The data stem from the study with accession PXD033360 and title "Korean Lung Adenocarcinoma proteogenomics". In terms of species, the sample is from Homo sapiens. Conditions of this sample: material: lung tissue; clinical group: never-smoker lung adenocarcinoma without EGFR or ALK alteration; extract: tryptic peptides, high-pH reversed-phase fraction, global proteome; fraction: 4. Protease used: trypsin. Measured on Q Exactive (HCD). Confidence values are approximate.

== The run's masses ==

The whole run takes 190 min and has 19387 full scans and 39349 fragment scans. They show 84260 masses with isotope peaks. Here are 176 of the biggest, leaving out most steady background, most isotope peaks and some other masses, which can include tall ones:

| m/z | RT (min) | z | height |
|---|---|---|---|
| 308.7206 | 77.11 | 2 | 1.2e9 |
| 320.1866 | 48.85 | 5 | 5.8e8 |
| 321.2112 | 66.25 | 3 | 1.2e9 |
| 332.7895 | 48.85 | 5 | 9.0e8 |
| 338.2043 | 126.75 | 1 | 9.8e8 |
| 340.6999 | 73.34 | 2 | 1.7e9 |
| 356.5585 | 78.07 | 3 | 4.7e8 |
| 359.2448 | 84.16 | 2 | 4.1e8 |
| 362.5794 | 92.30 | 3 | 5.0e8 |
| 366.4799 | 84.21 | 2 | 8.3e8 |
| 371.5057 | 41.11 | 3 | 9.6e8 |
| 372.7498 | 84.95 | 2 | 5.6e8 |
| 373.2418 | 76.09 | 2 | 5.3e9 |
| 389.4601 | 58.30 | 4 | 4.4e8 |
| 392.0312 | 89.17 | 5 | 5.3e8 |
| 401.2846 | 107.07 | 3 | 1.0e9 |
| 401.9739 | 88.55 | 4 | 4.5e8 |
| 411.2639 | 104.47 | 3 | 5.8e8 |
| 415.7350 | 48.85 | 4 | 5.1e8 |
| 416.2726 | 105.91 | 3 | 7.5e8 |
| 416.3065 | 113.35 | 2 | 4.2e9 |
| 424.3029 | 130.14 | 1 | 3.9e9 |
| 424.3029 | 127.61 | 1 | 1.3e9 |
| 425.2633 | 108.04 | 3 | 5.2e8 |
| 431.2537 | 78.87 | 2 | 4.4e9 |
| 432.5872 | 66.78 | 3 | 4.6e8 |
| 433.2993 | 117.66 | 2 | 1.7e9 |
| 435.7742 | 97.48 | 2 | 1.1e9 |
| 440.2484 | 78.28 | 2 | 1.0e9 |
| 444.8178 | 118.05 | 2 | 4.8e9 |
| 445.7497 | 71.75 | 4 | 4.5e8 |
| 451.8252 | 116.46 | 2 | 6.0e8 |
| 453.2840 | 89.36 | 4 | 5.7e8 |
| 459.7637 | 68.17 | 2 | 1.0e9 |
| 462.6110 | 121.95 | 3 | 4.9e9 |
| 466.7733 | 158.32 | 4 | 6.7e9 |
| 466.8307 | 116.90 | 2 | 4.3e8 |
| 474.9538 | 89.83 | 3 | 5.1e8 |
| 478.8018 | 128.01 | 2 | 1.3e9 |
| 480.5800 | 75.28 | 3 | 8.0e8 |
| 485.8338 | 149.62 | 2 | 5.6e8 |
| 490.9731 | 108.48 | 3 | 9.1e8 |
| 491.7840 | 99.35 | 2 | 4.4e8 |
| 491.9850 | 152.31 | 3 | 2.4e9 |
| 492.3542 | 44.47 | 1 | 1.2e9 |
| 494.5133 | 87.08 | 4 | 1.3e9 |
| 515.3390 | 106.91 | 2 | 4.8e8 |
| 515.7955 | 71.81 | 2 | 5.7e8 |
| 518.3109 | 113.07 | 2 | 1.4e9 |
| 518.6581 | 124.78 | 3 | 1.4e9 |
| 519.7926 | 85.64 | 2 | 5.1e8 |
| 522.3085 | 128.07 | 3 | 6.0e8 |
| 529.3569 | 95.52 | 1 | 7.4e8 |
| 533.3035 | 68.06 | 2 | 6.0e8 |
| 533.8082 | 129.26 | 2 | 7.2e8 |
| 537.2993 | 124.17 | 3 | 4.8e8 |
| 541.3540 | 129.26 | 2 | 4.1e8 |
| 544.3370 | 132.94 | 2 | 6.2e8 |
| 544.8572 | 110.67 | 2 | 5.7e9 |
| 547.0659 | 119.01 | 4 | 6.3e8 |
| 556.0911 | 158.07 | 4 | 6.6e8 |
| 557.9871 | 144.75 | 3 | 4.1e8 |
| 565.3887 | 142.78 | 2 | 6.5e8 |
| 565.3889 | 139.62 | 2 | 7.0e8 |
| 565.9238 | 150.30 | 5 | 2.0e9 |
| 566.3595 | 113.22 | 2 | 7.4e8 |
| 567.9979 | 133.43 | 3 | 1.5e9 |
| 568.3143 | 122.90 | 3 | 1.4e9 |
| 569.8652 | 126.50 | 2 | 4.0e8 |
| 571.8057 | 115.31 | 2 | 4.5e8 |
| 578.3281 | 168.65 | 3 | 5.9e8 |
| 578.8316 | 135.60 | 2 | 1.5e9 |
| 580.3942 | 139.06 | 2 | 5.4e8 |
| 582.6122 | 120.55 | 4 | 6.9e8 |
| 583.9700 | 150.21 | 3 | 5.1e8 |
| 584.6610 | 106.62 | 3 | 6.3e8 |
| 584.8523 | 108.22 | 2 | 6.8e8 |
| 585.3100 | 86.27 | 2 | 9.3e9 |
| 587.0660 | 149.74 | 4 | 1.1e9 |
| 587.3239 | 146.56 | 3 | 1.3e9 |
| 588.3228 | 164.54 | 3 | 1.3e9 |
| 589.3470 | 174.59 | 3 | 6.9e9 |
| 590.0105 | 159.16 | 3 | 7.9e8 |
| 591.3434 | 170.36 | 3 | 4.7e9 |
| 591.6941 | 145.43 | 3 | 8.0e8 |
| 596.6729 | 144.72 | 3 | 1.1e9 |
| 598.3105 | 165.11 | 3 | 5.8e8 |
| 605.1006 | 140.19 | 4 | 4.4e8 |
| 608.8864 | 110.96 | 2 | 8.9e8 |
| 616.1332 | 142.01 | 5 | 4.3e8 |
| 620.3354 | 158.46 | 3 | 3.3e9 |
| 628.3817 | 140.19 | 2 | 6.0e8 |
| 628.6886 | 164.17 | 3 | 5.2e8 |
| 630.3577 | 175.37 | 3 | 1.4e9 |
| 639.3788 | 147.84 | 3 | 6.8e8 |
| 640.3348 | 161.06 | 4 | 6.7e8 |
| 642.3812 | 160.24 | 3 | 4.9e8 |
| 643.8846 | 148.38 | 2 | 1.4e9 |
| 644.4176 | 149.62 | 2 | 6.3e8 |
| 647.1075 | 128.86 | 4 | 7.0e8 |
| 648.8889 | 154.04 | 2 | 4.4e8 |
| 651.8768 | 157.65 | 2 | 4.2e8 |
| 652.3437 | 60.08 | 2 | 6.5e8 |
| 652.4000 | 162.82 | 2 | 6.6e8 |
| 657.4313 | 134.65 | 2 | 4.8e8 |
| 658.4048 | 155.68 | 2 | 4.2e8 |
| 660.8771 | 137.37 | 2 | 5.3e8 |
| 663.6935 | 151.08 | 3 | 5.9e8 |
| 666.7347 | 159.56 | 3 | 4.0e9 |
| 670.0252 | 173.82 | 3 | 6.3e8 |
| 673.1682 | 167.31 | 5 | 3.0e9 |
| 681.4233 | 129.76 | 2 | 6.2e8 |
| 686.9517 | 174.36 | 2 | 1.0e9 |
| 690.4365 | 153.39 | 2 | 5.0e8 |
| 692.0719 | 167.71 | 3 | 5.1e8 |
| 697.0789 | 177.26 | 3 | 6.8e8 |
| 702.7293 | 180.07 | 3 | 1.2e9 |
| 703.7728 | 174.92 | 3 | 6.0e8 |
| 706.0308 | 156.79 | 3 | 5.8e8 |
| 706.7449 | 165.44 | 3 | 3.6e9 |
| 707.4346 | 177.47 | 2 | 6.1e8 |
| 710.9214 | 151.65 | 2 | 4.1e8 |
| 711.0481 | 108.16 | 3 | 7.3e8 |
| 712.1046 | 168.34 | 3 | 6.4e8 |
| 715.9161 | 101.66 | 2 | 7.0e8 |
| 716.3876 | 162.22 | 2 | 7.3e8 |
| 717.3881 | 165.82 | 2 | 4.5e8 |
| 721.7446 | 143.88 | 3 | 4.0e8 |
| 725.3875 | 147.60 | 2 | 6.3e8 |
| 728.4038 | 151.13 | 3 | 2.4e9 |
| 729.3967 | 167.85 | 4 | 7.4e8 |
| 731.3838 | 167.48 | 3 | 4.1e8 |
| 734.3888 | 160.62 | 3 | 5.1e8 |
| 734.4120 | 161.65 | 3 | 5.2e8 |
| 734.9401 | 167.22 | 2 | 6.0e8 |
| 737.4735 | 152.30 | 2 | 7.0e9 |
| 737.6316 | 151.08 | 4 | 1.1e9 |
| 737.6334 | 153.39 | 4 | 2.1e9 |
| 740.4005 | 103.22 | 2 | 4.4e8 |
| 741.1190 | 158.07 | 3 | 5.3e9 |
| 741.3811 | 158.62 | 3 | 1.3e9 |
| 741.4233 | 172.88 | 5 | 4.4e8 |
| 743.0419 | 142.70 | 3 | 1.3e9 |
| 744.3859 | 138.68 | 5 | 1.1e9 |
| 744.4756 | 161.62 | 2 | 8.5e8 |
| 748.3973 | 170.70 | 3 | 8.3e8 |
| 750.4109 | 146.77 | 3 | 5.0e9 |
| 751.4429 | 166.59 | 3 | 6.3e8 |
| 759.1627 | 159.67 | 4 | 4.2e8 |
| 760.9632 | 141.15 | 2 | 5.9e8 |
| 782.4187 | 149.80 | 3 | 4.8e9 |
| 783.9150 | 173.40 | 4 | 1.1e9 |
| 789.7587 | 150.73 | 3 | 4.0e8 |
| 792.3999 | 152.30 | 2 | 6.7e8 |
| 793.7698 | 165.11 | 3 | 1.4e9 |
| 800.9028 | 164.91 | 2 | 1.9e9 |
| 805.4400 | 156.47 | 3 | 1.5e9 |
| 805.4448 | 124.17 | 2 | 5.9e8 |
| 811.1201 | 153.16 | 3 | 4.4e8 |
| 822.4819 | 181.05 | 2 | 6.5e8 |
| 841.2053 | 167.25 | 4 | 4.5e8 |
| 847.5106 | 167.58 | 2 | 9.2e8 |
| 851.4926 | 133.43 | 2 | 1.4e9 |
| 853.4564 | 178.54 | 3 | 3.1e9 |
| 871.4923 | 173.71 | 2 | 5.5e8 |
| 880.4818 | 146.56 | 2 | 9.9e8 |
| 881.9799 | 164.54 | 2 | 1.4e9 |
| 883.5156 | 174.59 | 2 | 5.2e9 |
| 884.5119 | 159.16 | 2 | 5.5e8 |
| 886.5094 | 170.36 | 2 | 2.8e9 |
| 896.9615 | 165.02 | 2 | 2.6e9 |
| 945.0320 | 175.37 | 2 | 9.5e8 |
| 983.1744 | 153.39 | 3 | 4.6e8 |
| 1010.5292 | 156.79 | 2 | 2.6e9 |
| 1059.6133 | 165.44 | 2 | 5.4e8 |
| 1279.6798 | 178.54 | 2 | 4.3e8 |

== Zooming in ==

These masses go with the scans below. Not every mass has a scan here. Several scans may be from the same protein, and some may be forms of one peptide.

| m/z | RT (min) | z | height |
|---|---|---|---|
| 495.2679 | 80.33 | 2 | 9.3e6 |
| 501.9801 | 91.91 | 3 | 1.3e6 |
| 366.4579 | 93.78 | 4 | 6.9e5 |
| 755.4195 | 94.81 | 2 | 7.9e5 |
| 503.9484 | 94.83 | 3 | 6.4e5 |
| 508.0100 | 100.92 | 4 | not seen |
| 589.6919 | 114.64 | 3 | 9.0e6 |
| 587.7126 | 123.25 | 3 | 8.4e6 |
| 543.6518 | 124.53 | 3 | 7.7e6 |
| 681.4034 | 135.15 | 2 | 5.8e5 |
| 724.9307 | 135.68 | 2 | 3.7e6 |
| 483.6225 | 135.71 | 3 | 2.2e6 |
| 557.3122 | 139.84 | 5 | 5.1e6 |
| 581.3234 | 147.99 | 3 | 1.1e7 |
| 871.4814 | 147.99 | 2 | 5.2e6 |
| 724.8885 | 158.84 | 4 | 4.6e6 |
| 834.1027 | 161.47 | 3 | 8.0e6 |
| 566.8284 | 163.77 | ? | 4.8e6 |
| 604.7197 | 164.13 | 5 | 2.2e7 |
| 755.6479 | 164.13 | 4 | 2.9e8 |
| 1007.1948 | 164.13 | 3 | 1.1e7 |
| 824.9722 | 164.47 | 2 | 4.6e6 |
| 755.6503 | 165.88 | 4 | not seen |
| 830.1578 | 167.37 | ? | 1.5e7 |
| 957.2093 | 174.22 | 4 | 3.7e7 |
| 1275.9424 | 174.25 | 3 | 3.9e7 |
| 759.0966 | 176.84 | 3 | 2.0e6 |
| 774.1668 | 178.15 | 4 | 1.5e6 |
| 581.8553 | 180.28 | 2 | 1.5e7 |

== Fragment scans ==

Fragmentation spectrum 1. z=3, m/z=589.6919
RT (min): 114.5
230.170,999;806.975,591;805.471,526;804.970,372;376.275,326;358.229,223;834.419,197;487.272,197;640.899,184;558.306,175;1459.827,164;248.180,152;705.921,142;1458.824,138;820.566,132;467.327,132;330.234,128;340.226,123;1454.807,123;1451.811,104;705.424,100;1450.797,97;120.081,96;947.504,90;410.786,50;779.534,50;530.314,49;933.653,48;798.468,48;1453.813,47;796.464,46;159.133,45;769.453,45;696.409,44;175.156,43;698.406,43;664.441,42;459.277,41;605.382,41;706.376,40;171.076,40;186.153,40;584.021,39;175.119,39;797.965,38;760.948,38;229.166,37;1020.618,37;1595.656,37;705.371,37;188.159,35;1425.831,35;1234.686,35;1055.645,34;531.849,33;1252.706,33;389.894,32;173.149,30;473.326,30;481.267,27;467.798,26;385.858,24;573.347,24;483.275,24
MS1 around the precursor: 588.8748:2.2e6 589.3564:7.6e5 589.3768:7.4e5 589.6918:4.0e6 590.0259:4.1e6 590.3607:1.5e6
Match: [TMT6plex]-QEAFEISK[TMT6plex]K[TMT6plex] 99%
Source protein: 14-3-3 protein zeta/delta (YWHAZ, P63104) (or a close relative)
Fragment assignments:
mz,ion
120.081,F immonium
230.170,whole tag
330.234,a(1)+
358.229,b(1)+
376.275,y(1)+
410.786,y(3)++
459.277,a(2)+
467.327,y(4)++
487.272,b(2)+
530.314,a(3)+
531.849,y(5)++
558.306,b(3)+
584.021,precursor-NH3+++
605.382,y(6)++
640.899,y(7)++
696.409,b(8)++
705.371,b(4)+
705.424,y(8)++
705.921,y(8)++ 13C
820.566,y(3)+
834.419,b(5)+
933.653,y(4)+
947.504,b(6)+

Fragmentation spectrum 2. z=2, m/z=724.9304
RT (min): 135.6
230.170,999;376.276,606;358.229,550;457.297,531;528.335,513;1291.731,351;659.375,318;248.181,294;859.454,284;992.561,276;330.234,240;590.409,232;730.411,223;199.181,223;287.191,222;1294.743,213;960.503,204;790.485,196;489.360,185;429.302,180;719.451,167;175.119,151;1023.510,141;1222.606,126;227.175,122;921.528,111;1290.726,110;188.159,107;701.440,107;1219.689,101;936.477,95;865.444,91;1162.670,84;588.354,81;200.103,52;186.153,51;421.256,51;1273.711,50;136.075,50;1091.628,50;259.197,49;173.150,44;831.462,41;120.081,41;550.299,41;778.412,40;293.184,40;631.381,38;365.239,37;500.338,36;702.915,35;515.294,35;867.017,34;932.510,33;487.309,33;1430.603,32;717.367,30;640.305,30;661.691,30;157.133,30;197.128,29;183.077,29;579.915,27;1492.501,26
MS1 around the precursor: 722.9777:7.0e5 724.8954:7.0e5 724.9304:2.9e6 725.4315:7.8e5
Match: [TMT6plex]-GAVAMAETLK[TMT6plex] 99%
Source protein: Ran GTPase-activating protein 1 (RANGAP1, P46060)
Fragment assignments:
mz,ion
230.170,whole tag
259.197,a(1)+
287.191,b(1)+
330.234,a(2)+
358.229,b(2)+
376.276,y(1)+
429.302,a(3)+
457.297,b(3)+
489.360,y(2)+
500.338,a(4)+
528.335,b(4)+
590.409,y(3)+
631.381,a(5)+
659.375,b(5)+
701.440,y(4)-H2O+
719.451,y(4)+
730.411,b(6)+
790.485,y(5)+
831.462,a(7)+
859.454,b(7)+
921.528,y(6)+
932.510,a(8)+
960.503,b(8)+
992.561,y(7)+
1091.628,y(8)+
1162.670,y(9)+

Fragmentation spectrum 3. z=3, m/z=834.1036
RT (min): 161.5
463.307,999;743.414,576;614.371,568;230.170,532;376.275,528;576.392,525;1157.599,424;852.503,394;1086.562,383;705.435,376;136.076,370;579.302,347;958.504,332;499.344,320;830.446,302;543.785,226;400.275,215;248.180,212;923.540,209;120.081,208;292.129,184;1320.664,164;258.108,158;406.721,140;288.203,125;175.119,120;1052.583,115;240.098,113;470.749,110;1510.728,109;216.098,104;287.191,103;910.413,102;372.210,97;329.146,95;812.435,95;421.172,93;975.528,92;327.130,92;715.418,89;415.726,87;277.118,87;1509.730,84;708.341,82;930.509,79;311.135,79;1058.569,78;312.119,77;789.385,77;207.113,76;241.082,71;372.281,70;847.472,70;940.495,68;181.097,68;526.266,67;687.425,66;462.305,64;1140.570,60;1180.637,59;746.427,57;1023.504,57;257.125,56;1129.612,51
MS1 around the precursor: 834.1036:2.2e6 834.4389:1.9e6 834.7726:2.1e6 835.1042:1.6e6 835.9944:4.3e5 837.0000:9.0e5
Match: [TMT6plex]-GIVDQ[Deamidated]SQQAYQEAFEISK[TMT6plex] 99%
Source protein: 14-3-3 protein zeta/delta (YWHAZ, P63104)
Fragment assignments:
mz,ion
120.081,F immonium
136.076,Y immonium
216.098,internal SQ
230.170,whole tag
240.098,internal QE-H2O
257.125,internal QQ
258.108,internal QE
277.118,internal FE
287.191,b(1)+
292.129,internal YQ
311.135,internal QEA-H2O
329.146,internal QEA
372.281,a(2)+
376.275,y(1)+
400.275,b(2)+
421.172,internal YQE
463.307,y(2)+
499.344,b(3)+
576.392,y(3)+
614.371,b(4)+
687.425,y(4)-H2O+
705.435,y(4)+
715.418,a(5)+
743.414,b(5)+
812.435,b(6)-H2O+
830.446,b(6)+
852.503,y(5)+
923.540,y(6)+
930.509,a(7)+
940.495,b(7)-H2O+
958.504,b(7)+
1052.583,y(7)+
1058.569,a(8)+
1086.562,b(8)+
1129.612,a(9)+
1140.570,b(9)-NH3+
1157.599,b(9)+
1180.637,y(8)+
1320.664,b(10)+

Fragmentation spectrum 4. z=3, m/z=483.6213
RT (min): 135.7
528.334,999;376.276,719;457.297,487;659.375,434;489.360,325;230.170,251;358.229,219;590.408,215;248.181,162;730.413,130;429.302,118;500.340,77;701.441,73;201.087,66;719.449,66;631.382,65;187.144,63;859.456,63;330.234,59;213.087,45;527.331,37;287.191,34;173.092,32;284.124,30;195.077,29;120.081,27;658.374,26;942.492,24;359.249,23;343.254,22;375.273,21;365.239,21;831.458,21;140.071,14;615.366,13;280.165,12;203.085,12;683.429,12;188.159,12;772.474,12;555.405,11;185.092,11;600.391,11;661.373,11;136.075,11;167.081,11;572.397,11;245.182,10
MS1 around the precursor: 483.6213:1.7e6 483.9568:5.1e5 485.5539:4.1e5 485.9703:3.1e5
Same neutral mass as scan 2, at another charge and at about the same time. The peaks in common include that scan's b(4)+, b(5)+, b(6)+, b(7)+, y(1)+, y(2)+, y(3)+ and y(4)+.
Match: [TMT6plex]-GAVAMAETLK[TMT6plex] 99%
Source protein: Ran GTPase-activating protein 1 (RANGAP1, P46060)
Fragment assignments:
mz,ion
173.092,internal AE-CO
201.087,internal AE
203.085,internal AM
230.170,whole tag
245.182,y(2)++
287.191,b(1)+
330.234,a(2)+
358.229,b(2)+
359.249,y(1)-NH3+
376.276,y(1)+
429.302,a(3)+
457.297,b(3)+
489.360,y(2)+
500.340,a(4)+
528.334,b(4)+
572.397,y(3)-H2O+
590.408,y(3)+
631.382,a(5)+
659.375,b(5)+
701.441,y(4)-H2O+
719.449,y(4)+
730.413,b(6)+
772.474,y(5)-H2O+
831.458,a(7)+
859.456,b(7)+
942.492,b(8)-H2O+

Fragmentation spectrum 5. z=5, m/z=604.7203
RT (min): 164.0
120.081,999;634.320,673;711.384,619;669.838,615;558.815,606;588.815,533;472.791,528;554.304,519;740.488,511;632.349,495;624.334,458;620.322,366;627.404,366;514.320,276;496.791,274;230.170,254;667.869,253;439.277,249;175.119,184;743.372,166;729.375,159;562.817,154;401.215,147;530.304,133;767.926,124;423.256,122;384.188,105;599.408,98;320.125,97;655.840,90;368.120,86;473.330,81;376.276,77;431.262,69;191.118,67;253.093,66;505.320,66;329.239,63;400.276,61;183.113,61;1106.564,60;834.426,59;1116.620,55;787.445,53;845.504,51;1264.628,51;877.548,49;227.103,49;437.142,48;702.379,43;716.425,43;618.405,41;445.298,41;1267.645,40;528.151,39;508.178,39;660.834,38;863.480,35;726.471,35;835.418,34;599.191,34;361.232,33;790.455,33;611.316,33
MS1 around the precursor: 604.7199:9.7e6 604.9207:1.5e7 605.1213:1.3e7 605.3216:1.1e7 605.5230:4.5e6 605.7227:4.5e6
Match: [TMT6plex]-VANILHDDC[Carbamidomethyl]AFLSAFGDVSK[TMT6plex]PER 99%
Source protein: Endoplasmic reticulum resident protein 44 (ERP44, Q9BS26)
Fragment assignments:
mz,ion
120.081,F immonium
175.119,y(1)+
227.103,internal PE
230.170,whole tag
253.093,internal HD
320.125,internal FGD
329.239,b(1)+
368.120,internal HDD
384.188,y(3)-NH3+
400.276,b(2)+
401.215,y(3)+
423.256,y(5)++
439.277,b(6)++
445.298,internal SK[TMT6plex]
472.791,y(6)++
496.791,b(7)++
514.320,b(3)+
528.151,internal HDDC[Carbamidomethyl]
530.304,y(7)++
554.304,b(8)++
558.815,y(8)++
599.408,a(4)+
627.404,b(4)+
632.349,y(9)++
634.320,b(9)++
660.834,b(10)-H2O++
667.869,y(10)++
669.838,b(10)++
702.379,y(11)-H2O++
711.384,y(11)++
740.488,b(5)+
743.372,b(11)++
767.926,y(12)++
834.426,b(13)-H2O++
845.504,y(5)+
877.548,b(6)+
1116.620,y(8)+

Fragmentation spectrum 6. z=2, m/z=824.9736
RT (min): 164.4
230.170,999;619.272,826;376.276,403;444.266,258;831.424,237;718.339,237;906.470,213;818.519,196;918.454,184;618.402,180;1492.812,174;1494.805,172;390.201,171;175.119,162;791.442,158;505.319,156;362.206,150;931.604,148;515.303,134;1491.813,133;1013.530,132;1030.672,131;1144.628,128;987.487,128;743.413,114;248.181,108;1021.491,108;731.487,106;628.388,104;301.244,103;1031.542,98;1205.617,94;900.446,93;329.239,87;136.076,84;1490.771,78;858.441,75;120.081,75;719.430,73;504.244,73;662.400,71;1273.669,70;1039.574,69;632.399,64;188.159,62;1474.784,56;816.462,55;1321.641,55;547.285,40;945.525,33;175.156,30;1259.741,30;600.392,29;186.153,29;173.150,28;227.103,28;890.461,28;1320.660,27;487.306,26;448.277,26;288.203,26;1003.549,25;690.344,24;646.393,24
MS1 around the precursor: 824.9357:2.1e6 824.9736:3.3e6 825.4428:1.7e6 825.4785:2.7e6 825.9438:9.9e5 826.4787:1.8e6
Match: [TMT6plex]-C[Carbamidomethyl]NDVLSLLEK[TMT6plex] 99%
Source protein: 14-3-3 protein zeta/delta (YWHAZ, P63104)
Fragment assignments:
mz,ion
230.170,whole tag
362.206,a(1)+
376.276,y(1)+
390.201,b(1)+
487.306,y(2)-H2O+
504.244,b(2)+
505.319,y(2)+
600.392,y(3)-H2O+
618.402,y(3)+
619.272,b(3)+
690.344,a(4)+
718.339,b(4)+
731.487,y(4)+
816.462,precursor-NH3++
818.519,y(5)+
831.424,b(5)+
890.461,a(6)+
900.446,b(6)-H2O+
918.454,b(6)+
931.604,y(6)+
1003.549,a(7)+
1013.530,b(7)-H2O+
1030.672,y(7)+
1031.542,b(7)+
1144.628,b(8)+
1259.741,y(9)+
1273.669,b(9)+

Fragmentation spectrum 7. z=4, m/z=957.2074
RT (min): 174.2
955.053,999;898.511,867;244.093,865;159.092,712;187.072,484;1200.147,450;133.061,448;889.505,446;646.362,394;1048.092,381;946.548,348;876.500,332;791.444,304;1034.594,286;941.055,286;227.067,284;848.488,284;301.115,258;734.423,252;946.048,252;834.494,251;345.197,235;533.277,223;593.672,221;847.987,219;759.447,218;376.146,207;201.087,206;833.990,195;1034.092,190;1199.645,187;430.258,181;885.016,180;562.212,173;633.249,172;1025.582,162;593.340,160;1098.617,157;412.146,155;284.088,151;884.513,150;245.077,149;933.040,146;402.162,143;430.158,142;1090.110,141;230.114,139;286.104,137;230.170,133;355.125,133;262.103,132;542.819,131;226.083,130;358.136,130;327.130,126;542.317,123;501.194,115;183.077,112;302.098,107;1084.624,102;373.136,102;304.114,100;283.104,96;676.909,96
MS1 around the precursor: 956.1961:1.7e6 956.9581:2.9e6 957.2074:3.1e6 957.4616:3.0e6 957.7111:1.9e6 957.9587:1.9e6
Match: [TMT6plex]-DSTLIM[Oxidation]QLLRDNLTLWTSDTQGDEAEAGEGGEN isolated at M+1 85%
Source protein: 14-3-3 protein zeta/delta (YWHAZ, P63104)
Fragment assignments:
mz,ion
133.061,y(1)+
159.092,W immonium
230.170,whole tag
244.093,y(2)-H2O+
245.077,y(2)-NH3+
262.103,y(2)+
286.104,internal TSD-H2O
301.115,y(3)-H2O+
302.098,y(3)-NH3+
304.114,internal TSD
345.197,b(1)+
358.136,y(4)-H2O+
373.136,internal GDEA
376.146,y(4)+
402.162,internal DTQG
430.158,internal QGDE
533.277,b(3)+
562.212,y(6)+
633.249,y(7)+
646.362,b(4)+
759.447,b(5)+

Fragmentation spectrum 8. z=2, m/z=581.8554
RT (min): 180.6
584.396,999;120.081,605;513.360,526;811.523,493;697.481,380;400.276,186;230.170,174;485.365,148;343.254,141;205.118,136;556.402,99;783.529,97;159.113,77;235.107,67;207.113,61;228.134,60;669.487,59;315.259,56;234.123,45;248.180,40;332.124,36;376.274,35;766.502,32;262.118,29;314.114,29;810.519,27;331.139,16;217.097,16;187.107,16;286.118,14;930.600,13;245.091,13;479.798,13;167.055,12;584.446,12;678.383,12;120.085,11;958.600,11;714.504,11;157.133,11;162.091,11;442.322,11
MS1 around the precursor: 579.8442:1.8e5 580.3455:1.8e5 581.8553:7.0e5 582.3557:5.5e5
Match: [TMT6plex]-LGLALNFSV 99%
Source protein: 14-3-3 protein zeta/delta (YWHAZ, P63104) (or a close relative)
Fragment assignments:
mz,ion
120.081,F immonium
187.107,y(2)-H2O+
205.118,y(2)+
207.113,internal FS-CO
217.097,internal FS-H2O
228.134,internal LN
230.170,whole tag
234.123,internal NF-CO
235.107,internal FS
262.118,internal NF
315.259,a(1)+
343.254,b(1)+
400.276,b(2)+
485.365,a(3)+
513.360,b(3)+
556.402,a(4)+
584.396,b(4)+
669.487,a(5)+
697.481,b(5)+
783.529,a(6)+
811.523,b(6)+
930.600,a(7)+
958.600,b(7)+

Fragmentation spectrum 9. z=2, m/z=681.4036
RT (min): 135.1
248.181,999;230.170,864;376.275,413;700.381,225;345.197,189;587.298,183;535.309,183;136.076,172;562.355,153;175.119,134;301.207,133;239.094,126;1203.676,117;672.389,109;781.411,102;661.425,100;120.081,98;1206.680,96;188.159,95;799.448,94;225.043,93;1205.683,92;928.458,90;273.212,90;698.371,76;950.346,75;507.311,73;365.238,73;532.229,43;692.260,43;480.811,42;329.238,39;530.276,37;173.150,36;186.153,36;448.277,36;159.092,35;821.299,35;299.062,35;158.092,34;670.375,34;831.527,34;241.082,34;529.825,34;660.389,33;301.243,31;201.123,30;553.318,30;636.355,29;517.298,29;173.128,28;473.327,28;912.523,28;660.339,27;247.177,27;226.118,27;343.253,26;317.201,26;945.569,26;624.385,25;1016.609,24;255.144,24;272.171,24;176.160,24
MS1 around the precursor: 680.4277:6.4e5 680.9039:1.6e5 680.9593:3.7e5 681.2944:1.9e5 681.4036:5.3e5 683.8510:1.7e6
Match: [TMT6plex]-DANGIVWK[TMT6plex] isolated at M+1 99%
Source protein: Integrator complex subunit 7 (INTS7, Q9NVH2)
Fragment assignments:
mz,ion
159.092,W immonium
230.170,whole tag
317.201,a(1)+
345.197,b(1)+
376.275,y(1)+
530.276,b(3)+
562.355,y(2)+
587.298,b(4)+
661.425,y(3)+
672.389,precursor-NH3++
700.381,b(5)+
799.448,b(6)+
831.527,y(5)+
945.569,y(6)+
1016.609,y(7)+

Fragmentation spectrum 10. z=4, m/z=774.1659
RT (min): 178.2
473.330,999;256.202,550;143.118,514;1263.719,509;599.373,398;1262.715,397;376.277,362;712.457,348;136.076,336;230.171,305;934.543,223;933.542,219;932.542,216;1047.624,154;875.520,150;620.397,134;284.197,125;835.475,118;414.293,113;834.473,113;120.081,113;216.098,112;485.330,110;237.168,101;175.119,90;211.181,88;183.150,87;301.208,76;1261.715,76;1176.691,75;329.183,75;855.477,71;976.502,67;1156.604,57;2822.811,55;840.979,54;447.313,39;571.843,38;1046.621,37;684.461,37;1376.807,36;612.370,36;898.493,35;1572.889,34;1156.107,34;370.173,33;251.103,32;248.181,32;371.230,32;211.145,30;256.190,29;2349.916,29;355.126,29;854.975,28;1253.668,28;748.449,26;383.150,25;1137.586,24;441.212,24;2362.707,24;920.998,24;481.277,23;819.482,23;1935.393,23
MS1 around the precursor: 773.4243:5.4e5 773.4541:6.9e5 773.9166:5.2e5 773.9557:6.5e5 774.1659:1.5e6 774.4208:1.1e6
Match: [TMT6plex]-AIANLYGPLMALN[Deamidated]HMVQQDYFPK[TMT6plex] 65%; alternatively [TMT6plex]-AIANLYGPLMALNHMVQQDYFPK[TMT6plex] isolated at M+1 25%
Source protein: Ran GTPase-activating protein 1 (RANGAP1, P46060)
Fragment assignments, assuming the first:
mz,ion
120.081,F immonium
136.076,Y immonium
183.150,internal PL-CO
211.145,internal PL
230.171,whole tag
237.168,y(2)++
301.208,b(1)+
376.277,y(1)+
414.293,b(2)+
473.330,y(2)+
485.330,b(3)+
599.373,b(4)+
620.397,y(3)+
684.461,a(5)+
712.457,b(5)+
875.520,b(6)+
898.493,y(5)+
932.542,b(7)+
933.542,b(7)+ 13C
934.543,b(7)+ 13C2
1137.586,y(7)-NH3+
1253.668,y(8)+

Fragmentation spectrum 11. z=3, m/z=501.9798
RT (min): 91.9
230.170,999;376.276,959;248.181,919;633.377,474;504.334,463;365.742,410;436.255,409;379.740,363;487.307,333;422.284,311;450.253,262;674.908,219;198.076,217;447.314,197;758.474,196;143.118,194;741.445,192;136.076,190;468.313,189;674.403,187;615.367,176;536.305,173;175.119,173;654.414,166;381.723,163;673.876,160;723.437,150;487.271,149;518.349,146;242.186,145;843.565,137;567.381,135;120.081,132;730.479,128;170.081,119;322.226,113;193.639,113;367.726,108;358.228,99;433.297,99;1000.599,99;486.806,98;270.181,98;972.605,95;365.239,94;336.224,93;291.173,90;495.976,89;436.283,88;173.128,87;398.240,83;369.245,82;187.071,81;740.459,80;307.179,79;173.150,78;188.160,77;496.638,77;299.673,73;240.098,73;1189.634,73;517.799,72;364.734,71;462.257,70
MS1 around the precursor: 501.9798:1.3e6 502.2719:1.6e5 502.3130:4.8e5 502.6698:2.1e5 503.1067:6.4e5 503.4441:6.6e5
Match: [TMT6plex]-RVVSSIEQK[TMT6plex] 99%
Source protein: 14-3-3 protein zeta/delta (YWHAZ, P63104)
Fragment assignments:
mz,ion
193.639,b(1)++
230.170,whole tag
336.224,b(4)++
376.276,y(1)+
379.740,b(5)++
436.283,b(6)++
468.313,b(2)-NH3+
487.307,y(2)-NH3+
495.976,precursor-H2O+++
504.334,y(2)+
567.381,b(3)-NH3+
615.367,y(3)-H2O+
633.377,y(3)+
654.414,b(4)-NH3+
730.479,a(5)+
740.459,b(5)-H2O+
741.445,b(5)-NH3+
758.474,b(5)+
972.605,a(7)+
1000.599,b(7)+

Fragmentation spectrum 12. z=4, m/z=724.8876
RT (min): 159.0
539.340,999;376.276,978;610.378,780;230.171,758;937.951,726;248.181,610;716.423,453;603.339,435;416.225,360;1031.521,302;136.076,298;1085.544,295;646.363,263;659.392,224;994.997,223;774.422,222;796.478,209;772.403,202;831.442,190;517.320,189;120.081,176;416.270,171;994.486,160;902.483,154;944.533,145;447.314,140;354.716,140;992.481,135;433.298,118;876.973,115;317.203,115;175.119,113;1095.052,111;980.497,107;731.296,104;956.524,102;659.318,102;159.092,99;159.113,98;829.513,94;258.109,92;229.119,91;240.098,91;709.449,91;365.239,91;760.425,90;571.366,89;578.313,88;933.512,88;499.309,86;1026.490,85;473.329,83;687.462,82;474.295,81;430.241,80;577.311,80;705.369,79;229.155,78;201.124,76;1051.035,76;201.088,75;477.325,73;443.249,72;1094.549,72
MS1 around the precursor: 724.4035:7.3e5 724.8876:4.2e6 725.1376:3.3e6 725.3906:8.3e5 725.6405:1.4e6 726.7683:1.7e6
Match: [TMT6plex]-SVTEQGAELSNEERN[Deamidated]LLSVAYK[TMT6plex] 65%; alternatively [TMT6plex]-SVTEQGAELSN[Deamidated]EERNLLSVAYK[TMT6plex] 30%
Source protein: 14-3-3 protein zeta/delta (YWHAZ, P63104)
Fragment assignments, assuming the first:
mz,ion
136.076,Y immonium
201.088,internal AE
201.124,internal VT
229.119,internal N[Deamidated]L
230.171,whole tag
240.098,internal EQ-H2O
258.109,internal EQ
317.203,b(1)+
376.276,y(1)+
416.270,b(2)+
499.309,b(3)-H2O+
517.320,b(3)+
539.340,y(2)+
610.378,y(3)+
646.363,b(4)+
709.449,y(4)+
774.422,b(5)+
796.478,y(5)+
831.442,b(6)+
876.973,y(13)++
902.483,b(7)+
933.512,y(14)++
937.951,b(15)++
994.486,b(16)++
994.997,b(16)++ 13C
1031.521,b(8)+
1051.035,b(17)++
1085.544,b(18)-H2O++
1094.549,b(18)++
1095.052,b(18)++ 13C

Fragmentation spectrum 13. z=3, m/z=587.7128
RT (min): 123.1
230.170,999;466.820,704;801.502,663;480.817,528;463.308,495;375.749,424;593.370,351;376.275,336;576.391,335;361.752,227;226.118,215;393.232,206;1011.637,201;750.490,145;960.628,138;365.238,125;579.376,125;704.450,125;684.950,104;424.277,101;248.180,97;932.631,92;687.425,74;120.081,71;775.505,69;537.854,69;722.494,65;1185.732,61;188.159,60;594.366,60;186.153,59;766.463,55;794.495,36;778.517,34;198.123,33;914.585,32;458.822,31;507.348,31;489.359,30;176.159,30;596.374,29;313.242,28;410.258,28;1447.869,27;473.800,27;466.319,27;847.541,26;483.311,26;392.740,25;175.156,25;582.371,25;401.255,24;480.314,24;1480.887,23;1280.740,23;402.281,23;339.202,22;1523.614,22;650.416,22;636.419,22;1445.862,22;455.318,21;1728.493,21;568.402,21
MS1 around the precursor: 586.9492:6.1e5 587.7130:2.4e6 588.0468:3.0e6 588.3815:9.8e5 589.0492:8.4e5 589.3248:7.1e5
Match: [TMT6plex]-YK[TMT6plex]PLPQISK[TMT6plex] 99%
Source protein: Phosphatidylinositol-3-phosphatase SAC1 (SACM1L, Q9NTJ5)
Fragment assignments:
mz,ion
198.123,internal PQ-CO
226.118,internal PQ
230.170,whole tag
339.202,internal LPQ
365.238,a(1)+
375.749,b(2)++
376.275,y(1)+
392.740,y(5)-NH3++
393.232,b(1)+
401.255,y(5)++
424.277,b(3)++
455.318,internal K[TMT6plex]P
463.308,y(2)+
480.817,b(4)++
568.402,internal K[TMT6plex]PL
576.391,y(3)+
593.370,b(6)++
684.950,y(8)++
687.425,y(4)-NH3+
704.450,y(4)+
722.494,a(2)+
750.490,b(2)+
801.502,y(5)+
847.541,b(3)+
914.585,y(6)+
932.631,a(4)+
960.628,b(4)+
1011.637,y(7)+
1185.732,b(6)+

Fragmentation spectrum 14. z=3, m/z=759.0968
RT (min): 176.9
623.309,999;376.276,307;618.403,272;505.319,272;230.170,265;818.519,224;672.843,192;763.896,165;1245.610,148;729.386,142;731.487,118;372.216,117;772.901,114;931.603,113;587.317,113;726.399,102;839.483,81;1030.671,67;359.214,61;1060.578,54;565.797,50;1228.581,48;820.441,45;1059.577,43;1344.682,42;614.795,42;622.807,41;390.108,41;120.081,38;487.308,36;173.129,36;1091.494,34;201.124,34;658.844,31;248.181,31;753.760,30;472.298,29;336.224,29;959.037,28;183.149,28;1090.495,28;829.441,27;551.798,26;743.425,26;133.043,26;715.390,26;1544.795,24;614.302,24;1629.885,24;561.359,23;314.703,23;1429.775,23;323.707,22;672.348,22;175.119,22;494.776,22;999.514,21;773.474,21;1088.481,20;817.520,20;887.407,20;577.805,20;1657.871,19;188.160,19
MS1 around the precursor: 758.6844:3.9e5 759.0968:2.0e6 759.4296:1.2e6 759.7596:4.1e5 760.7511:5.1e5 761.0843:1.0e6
Against scan 6, this peptide measures about 626.34 Da heavier. The peaks in common include that scan's y(1)+, y(2)+, y(3)+, y(4)+, y(5)+, y(6)+ and y(7)+. Shifted by that mass: scan 6's b(3)+ to 1245.610 (b(8)+ here), b(4)+ to 1344.682 (b(9)+ here), b(6)+ to 1544.795 (b(11)+ here), b(7)+ to 1657.871 (b(12)+ here).
Match: [TMT6plex]-ELRDIC[Carbamidomethyl]NDVLSLLEK[TMT6plex] 99%
Source protein: 14-3-3 protein zeta/delta (YWHAZ, P63104)
Fragment assignments:
mz,ion
133.043,C(cam) immonium
173.129,internal LS-CO
201.124,internal LS
230.170,whole tag
314.703,b(3)++
359.214,b(1)+
372.216,b(4)++
376.276,y(1)+
390.108,internal C[Carbamidomethyl]ND
472.298,b(2)+
487.308,y(2)-H2O+
505.319,y(2)+
565.797,b(7)++
614.302,b(8)-H2O++
614.795,b(8)-NH3++
618.403,y(3)+
623.309,b(8)++
672.843,b(9)++
726.399,b(4)-NH3+
729.386,b(10)++
731.487,y(4)+
743.425,b(4)+
763.896,b(11)-H2O++
772.901,b(11)++
818.519,y(5)+
820.441,b(12)-H2O++
829.441,b(12)++
839.483,b(5)-NH3+
931.603,y(6)+
959.037,y(14)++
999.514,b(6)-NH3+
1030.671,y(7)+
1228.581,b(8)-NH3+
1245.610,b(8)+
1344.682,b(9)+
1544.795,b(11)+
1629.885,y(12)-H2O+
1657.871,b(12)+

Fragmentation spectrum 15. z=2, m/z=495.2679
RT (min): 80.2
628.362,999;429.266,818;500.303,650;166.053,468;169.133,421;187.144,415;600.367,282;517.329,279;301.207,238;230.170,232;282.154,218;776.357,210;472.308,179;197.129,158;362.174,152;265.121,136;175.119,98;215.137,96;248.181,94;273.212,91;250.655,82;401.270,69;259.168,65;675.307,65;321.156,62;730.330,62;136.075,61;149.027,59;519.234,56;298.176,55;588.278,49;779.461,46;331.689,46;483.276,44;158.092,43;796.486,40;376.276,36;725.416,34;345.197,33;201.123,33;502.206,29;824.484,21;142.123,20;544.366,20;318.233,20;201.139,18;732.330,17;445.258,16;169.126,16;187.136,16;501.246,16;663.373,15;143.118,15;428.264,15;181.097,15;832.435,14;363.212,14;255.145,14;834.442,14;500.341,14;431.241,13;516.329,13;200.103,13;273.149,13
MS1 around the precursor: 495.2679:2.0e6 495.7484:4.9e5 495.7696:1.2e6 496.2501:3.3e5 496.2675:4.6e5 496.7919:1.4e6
Match: [TMT6plex]-AQAQPVM[Oxidation] 99%
Source protein: ATP synthase peripheral stalk subunit b, mitochondrial (ATP5PB, P24539)
Fragment assignments:
mz,ion
166.053,y(1)+
169.133,internal PV-CO
197.129,internal PV
200.103,internal QA
201.123,y(2)-CH4SO+
230.170,whole tag
265.121,y(2)+
273.212,a(1)+
298.176,y(3)-CH4SO+
301.207,b(1)+
362.174,y(3)+
401.270,a(2)+
429.266,b(2)+
472.308,a(3)+
483.276,b(3)-NH3+
500.303,b(3)+
600.367,a(4)+
628.362,b(4)+
725.416,b(5)+
796.486,a(6)+
824.484,b(6)+

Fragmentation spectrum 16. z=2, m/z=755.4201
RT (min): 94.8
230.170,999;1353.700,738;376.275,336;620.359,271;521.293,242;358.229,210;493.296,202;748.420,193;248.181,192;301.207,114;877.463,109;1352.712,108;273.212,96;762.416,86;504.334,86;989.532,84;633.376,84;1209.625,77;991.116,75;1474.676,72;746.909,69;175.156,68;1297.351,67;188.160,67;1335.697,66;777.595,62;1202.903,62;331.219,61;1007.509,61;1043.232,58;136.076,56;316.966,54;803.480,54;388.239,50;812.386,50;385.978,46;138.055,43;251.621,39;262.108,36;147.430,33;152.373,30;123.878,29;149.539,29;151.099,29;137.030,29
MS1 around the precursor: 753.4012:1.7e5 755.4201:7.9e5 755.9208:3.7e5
Match: [TMT6plex]-AGYVQEEQK[TMT6plex] 99%
Source protein: Caprin-2 (CAPRIN2, Q6IMN6)
Fragment assignments:
mz,ion
136.076,Y immonium
230.170,whole tag
273.212,a(1)+
301.207,b(1)+
358.229,b(2)+
376.275,y(1)+
493.296,a(3)+
504.334,y(2)+
521.293,b(3)+
620.359,b(4)+
633.376,y(3)+
746.909,precursor-NH3++
748.420,b(5)+
762.416,y(4)+
877.463,b(6)+
1209.625,y(8)+

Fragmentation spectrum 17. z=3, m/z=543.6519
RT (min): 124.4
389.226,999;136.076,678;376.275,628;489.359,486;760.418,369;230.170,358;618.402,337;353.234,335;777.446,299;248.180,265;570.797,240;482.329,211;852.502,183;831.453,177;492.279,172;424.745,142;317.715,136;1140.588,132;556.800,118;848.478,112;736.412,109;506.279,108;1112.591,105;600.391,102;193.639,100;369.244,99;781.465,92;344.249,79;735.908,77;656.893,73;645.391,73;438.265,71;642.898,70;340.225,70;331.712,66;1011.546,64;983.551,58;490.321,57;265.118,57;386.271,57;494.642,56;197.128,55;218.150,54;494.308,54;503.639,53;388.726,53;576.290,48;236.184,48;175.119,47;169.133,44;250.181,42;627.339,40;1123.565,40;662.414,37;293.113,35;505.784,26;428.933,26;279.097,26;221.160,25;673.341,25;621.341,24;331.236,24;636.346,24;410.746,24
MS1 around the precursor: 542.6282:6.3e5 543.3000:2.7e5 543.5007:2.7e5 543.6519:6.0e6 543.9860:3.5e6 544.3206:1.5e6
Match: [TMT6plex]-RLYDAYELK[TMT6plex] 99%
Source protein: Annexin A5 (ANXA5, P08758)
Fragment assignments:
mz,ion
136.076,Y immonium
193.639,b(1)++
230.170,whole tag
250.181,b(2)++
265.118,internal YE-CO
279.097,internal YD
293.113,internal YE
331.712,b(3)++
376.275,y(1)+
386.271,b(1)+
389.226,b(4)++
424.745,b(5)++
482.329,b(2)-NH3+
489.359,y(2)+
506.279,b(6)++
556.800,y(7)-H2O++
570.797,b(7)++
600.391,y(3)-H2O+
618.402,y(3)+
627.339,b(8)++
645.391,b(3)-NH3+
662.414,b(3)+
760.418,b(4)-NH3+
777.446,b(4)+
781.465,y(4)+
831.453,b(5)-NH3+
848.478,b(5)+
852.502,y(5)+
983.551,a(6)+
1011.546,b(6)+
1112.591,y(7)-H2O+
1123.565,b(7)-NH3+
1140.588,b(7)+

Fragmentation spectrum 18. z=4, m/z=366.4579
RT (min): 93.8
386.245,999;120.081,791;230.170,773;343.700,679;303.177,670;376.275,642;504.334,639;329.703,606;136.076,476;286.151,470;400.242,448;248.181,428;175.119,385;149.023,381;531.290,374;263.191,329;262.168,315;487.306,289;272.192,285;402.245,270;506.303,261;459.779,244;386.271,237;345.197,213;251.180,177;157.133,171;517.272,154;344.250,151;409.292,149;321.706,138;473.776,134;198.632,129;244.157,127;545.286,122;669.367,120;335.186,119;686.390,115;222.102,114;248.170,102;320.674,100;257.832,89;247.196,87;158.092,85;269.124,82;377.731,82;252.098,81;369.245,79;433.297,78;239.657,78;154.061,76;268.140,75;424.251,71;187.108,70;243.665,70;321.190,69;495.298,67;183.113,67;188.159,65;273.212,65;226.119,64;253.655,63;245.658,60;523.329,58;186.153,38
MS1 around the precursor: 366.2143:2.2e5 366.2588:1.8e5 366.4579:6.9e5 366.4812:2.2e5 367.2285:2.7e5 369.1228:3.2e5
Match: [TMT6plex]-RHYLFDVQR 99%
Source protein: ATP synthase peripheral stalk subunit b, mitochondrial (ATP5PB, P24539)
Fragment assignments:
mz,ion
120.081,F immonium
136.076,Y immonium
158.092,y(1)-NH3+
175.119,y(1)+
230.170,whole tag
253.655,b(2)-NH3++
262.168,b(2)++
286.151,y(2)-NH3+
303.177,y(2)+
335.186,b(3)-NH3++
343.700,b(3)++
386.271,b(1)+
400.242,b(4)++
402.245,y(3)+
473.776,b(5)++
506.303,b(2)-NH3+
517.272,y(4)+
523.329,b(2)+
531.290,b(6)++
669.367,b(3)-NH3+
686.390,b(3)+

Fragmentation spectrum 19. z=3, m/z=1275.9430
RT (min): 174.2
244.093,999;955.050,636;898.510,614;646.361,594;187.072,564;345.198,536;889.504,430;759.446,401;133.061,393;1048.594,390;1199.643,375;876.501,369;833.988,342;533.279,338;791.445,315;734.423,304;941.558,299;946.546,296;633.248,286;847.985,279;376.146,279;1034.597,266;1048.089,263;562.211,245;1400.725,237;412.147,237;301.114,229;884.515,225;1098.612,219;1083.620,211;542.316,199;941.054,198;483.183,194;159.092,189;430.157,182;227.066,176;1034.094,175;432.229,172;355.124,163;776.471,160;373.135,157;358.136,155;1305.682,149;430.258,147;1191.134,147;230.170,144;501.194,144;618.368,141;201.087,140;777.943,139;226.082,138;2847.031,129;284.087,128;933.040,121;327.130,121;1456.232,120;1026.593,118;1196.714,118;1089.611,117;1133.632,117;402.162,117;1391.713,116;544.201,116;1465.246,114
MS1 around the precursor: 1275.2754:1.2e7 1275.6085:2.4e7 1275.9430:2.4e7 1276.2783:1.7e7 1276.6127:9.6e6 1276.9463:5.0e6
Match: [TMT6plex]-DSTLIM[Oxidation]QLLRDNLTLWTSDTQGDEAEAGEGGEN isolated at M+1 85%
Source protein: 14-3-3 protein zeta/delta (YWHAZ, P63104)
Fragment assignments:
mz,ion
133.061,y(1)+
159.092,W immonium
230.170,whole tag
244.093,y(2)-H2O+
301.114,y(3)-H2O+
345.198,b(1)+
358.136,y(4)-H2O+
373.135,internal GDEA
376.146,y(4)+
402.162,internal DTQG
430.157,internal QGDE
432.229,b(2)+
533.279,b(3)+
544.201,y(6)-H2O+
562.211,y(6)+
618.368,a(4)+
633.248,y(7)+
646.361,b(4)+
759.446,b(5)+
1083.620,b(8)-CH4SO+
1196.714,b(9)-CH4SO+

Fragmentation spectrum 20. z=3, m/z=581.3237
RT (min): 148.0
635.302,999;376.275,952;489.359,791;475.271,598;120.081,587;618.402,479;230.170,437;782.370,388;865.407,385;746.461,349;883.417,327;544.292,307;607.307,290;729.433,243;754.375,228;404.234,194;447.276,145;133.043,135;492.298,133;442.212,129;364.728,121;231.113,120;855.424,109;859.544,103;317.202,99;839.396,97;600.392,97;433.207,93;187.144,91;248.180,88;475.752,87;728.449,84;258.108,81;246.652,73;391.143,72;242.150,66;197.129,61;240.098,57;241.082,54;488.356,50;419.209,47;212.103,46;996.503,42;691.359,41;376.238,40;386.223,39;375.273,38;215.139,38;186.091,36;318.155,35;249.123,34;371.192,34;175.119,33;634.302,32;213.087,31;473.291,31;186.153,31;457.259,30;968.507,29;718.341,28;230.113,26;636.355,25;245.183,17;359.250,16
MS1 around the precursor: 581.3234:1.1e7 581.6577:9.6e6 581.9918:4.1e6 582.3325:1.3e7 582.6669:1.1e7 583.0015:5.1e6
Match: [TMT6plex]-SSAC[Carbamidomethyl]FTLQELK[TMT6plex] 99%
Source protein: Ran GTPase-activating protein 1 (RANGAP1, P46060)
Fragment assignments:
mz,ion
120.081,F immonium
133.043,C(cam) immonium
187.144,internal TL-CO
197.129,internal TL-H2O
215.139,internal TL
230.113,internal QE-CO
230.170,whole tag
231.113,internal FT-H2O
240.098,internal QE-H2O
242.150,internal LQ
245.183,y(2)++
249.123,internal FT
258.108,internal QE
317.202,b(1)+
359.250,y(1)-NH3+
364.728,y(4)-H2O++
371.192,internal LQE
376.238,a(2)+
376.275,y(1)+
386.223,b(2)-H2O+
404.234,b(2)+
447.276,a(3)+
457.259,b(3)-H2O+
475.271,b(3)+
489.359,y(2)+
600.392,y(3)-H2O+
607.307,a(4)+
618.402,y(3)+
635.302,b(4)+
728.449,y(4)-H2O+
729.433,y(4)-NH3+
746.461,y(4)+
754.375,a(5)+
782.370,b(5)+
855.424,a(6)+
859.544,y(5)+
865.407,b(6)-H2O+
883.417,b(6)+
968.507,a(7)+
996.503,b(7)+

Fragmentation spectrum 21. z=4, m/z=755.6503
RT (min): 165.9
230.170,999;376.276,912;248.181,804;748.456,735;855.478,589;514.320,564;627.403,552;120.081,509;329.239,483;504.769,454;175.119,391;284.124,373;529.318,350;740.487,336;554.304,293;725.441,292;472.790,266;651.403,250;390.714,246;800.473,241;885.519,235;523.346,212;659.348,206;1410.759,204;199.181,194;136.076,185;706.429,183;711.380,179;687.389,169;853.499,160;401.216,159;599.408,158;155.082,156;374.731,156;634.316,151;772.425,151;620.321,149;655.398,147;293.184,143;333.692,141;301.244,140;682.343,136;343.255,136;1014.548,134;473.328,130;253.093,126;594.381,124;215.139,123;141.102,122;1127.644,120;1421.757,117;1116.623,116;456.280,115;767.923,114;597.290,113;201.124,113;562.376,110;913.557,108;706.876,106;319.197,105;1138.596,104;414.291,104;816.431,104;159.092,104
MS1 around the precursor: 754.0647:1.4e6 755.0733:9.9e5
The same neutral mass as scan 5, at another charge, but 2 min later. The peaks in common include scan 5's b(8)++, b(9)++, y(1)+, y(3)+, y(6)++, y(8)+, y(11)++ and y(12)++.
Match: [TMT6plex]-VANILHDDC[Carbamidomethyl]AFLSAFGDVSK[TMT6plex]PER 99%
Source protein: Endoplasmic reticulum resident protein 44 (ERP44, Q9BS26)
Fragment assignments:
mz,ion
120.081,F immonium
175.119,y(1)+
230.170,whole tag
301.244,a(1)+
329.239,b(1)+
401.216,y(3)+
472.790,y(6)++
514.320,b(3)+
554.304,b(8)++
599.408,a(4)+
627.403,b(4)+
634.316,b(9)++
659.348,y(10)-NH3++
711.380,y(11)++
740.487,b(5)+
767.923,y(12)++
1116.623,y(8)+
1421.757,y(11)+

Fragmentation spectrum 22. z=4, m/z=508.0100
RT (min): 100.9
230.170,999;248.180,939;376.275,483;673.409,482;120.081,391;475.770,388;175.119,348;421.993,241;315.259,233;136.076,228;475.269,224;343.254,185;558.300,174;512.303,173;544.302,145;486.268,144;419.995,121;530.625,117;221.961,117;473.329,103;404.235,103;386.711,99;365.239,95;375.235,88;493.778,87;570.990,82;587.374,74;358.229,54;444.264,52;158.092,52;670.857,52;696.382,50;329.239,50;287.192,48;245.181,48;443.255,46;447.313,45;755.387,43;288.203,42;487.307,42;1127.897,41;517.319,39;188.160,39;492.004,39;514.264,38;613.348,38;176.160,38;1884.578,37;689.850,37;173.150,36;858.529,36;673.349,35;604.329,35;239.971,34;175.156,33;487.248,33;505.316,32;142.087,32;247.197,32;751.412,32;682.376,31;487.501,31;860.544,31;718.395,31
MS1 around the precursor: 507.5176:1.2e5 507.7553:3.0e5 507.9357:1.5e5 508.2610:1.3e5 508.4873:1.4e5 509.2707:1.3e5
Match: [TMT6plex]-QEREIETFDM[Oxidation]ESLR isolated at M+1 90%
Source protein: Serine/threonine-protein kinase TAO3 (TAOK3, Q9H2K8)
Fragment assignments:
mz,ion
120.081,F immonium
158.092,y(1)-NH3+
175.119,y(1)+
230.170,whole tag
288.203,y(2)+
358.229,b(1)+
375.235,y(3)+
386.711,b(4)++
443.255,b(5)++
486.268,y(4)-H2O+
487.248,y(4)-NH3+
558.300,b(7)++
755.387,b(4)-NH3+

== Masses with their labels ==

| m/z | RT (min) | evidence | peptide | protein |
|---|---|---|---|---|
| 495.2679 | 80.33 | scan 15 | [TMT6plex]-AQAQPVM[Oxidation] | ATP5PB |
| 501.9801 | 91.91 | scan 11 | [TMT6plex]-RVVSSIEQK[TMT6plex] | YWHAZ |
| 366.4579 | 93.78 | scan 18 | [TMT6plex]-RHYLFDVQR | ATP5PB |
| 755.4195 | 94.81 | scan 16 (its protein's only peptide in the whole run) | [TMT6plex]-AGYVQEEQK[TMT6plex] | CAPRIN2 (rests on one peptide) |
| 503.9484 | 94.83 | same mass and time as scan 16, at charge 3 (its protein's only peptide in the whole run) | [TMT6plex]-AGYVQEEQK[TMT6plex] | CAPRIN2 (rests on one peptide) |
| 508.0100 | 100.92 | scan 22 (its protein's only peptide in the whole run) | [TMT6plex]-QEREIETFDM[Oxidation]ESLR isolated at M+1 | TAOK3 (rests on one peptide) |
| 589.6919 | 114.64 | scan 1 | [TMT6plex]-QEAFEISK[TMT6plex]K[TMT6plex] | YWHAZ (or a close relative) |
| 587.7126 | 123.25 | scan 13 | [TMT6plex]-YK[TMT6plex]PLPQISK[TMT6plex] | SACM1L |
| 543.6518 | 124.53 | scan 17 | [TMT6plex]-RLYDAYELK[TMT6plex] | ANXA5 |
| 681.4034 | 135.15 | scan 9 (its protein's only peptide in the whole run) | [TMT6plex]-DANGIVWK[TMT6plex] isolated at M+1 | INTS7 (rests on one peptide) |
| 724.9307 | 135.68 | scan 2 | [TMT6plex]-GAVAMAETLK[TMT6plex] | RANGAP1 |
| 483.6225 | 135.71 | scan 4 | [TMT6plex]-GAVAMAETLK[TMT6plex] | RANGAP1 |
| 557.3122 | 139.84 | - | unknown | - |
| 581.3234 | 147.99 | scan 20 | [TMT6plex]-SSAC[Carbamidomethyl]FTLQELK[TMT6plex] | RANGAP1 |
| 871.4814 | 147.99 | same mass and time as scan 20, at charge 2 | [TMT6plex]-SSAC[Carbamidomethyl]FTLQELK[TMT6plex] | RANGAP1 |
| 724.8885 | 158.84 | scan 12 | [TMT6plex]-SVTEQGAELSNEERN[Deamidated]LLSVAYK[TMT6plex] (site uncertain) | YWHAZ |
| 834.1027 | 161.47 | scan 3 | [TMT6plex]-GIVDQ[Deamidated]SQQAYQEAFEISK[TMT6plex] | YWHAZ |
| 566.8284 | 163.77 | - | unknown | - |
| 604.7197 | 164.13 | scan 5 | [TMT6plex]-VANILHDDC[Carbamidomethyl]AFLSAFGDVSK[TMT6plex]PER | ERP44 |
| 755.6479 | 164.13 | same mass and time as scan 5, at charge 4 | [TMT6plex]-VANILHDDC[Carbamidomethyl]AFLSAFGDVSK[TMT6plex]PER | ERP44 |
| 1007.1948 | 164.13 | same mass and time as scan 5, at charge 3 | [TMT6plex]-VANILHDDC[Carbamidomethyl]AFLSAFGDVSK[TMT6plex]PER | ERP44 |
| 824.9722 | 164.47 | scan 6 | [TMT6plex]-C[Carbamidomethyl]NDVLSLLEK[TMT6plex] | YWHAZ |
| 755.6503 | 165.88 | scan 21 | [TMT6plex]-VANILHDDC[Carbamidomethyl]AFLSAFGDVSK[TMT6plex]PER | ERP44 |
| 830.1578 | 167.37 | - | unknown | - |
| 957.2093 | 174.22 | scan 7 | [TMT6plex]-DSTLIM[Oxidation]QLLRDNLTLWTSDTQGDEAEAGEGGEN isolated at M+1 | YWHAZ |
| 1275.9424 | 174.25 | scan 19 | [TMT6plex]-DSTLIM[Oxidation]QLLRDNLTLWTSDTQGDEAEAGEGGEN isolated at M+1 | YWHAZ |
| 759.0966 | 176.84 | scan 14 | [TMT6plex]-ELRDIC[Carbamidomethyl]NDVLSLLEK[TMT6plex] | YWHAZ |
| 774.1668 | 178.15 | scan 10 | [TMT6plex]-AIANLYGPLMALN[Deamidated]HMVQQDYFPK[TMT6plex] (uncertain) | RANGAP1 |
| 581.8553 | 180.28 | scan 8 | [TMT6plex]-LGLALNFSV | YWHAZ (or a close relative) |

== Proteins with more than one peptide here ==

- Scans 1, 3, 6, 7, 8, 11, 12, 14 and 19: 8 peptides of 14-3-3 protein zeta/delta (YWHAZ, P63104). These scans cover residues 28-49, 60-68, 89-103, 140-158, 168-176 and 213-245 of its 245 residues. 2 of the peptides could also come from a close relative.
- Scans 2, 4, 10 and 20: 3 peptides of Ran GTPase-activating protein 1 (RANGAP1, P46060). These scans cover residues 138-148, 252-261 and 531-553 of its 587 residues.
- Scans 15 and 18: 2 peptides of ATP synthase peripheral stalk subunit b, mitochondrial (ATP5PB, P24539). These scans cover residues 163-171 and 250-256 of its 256 residues.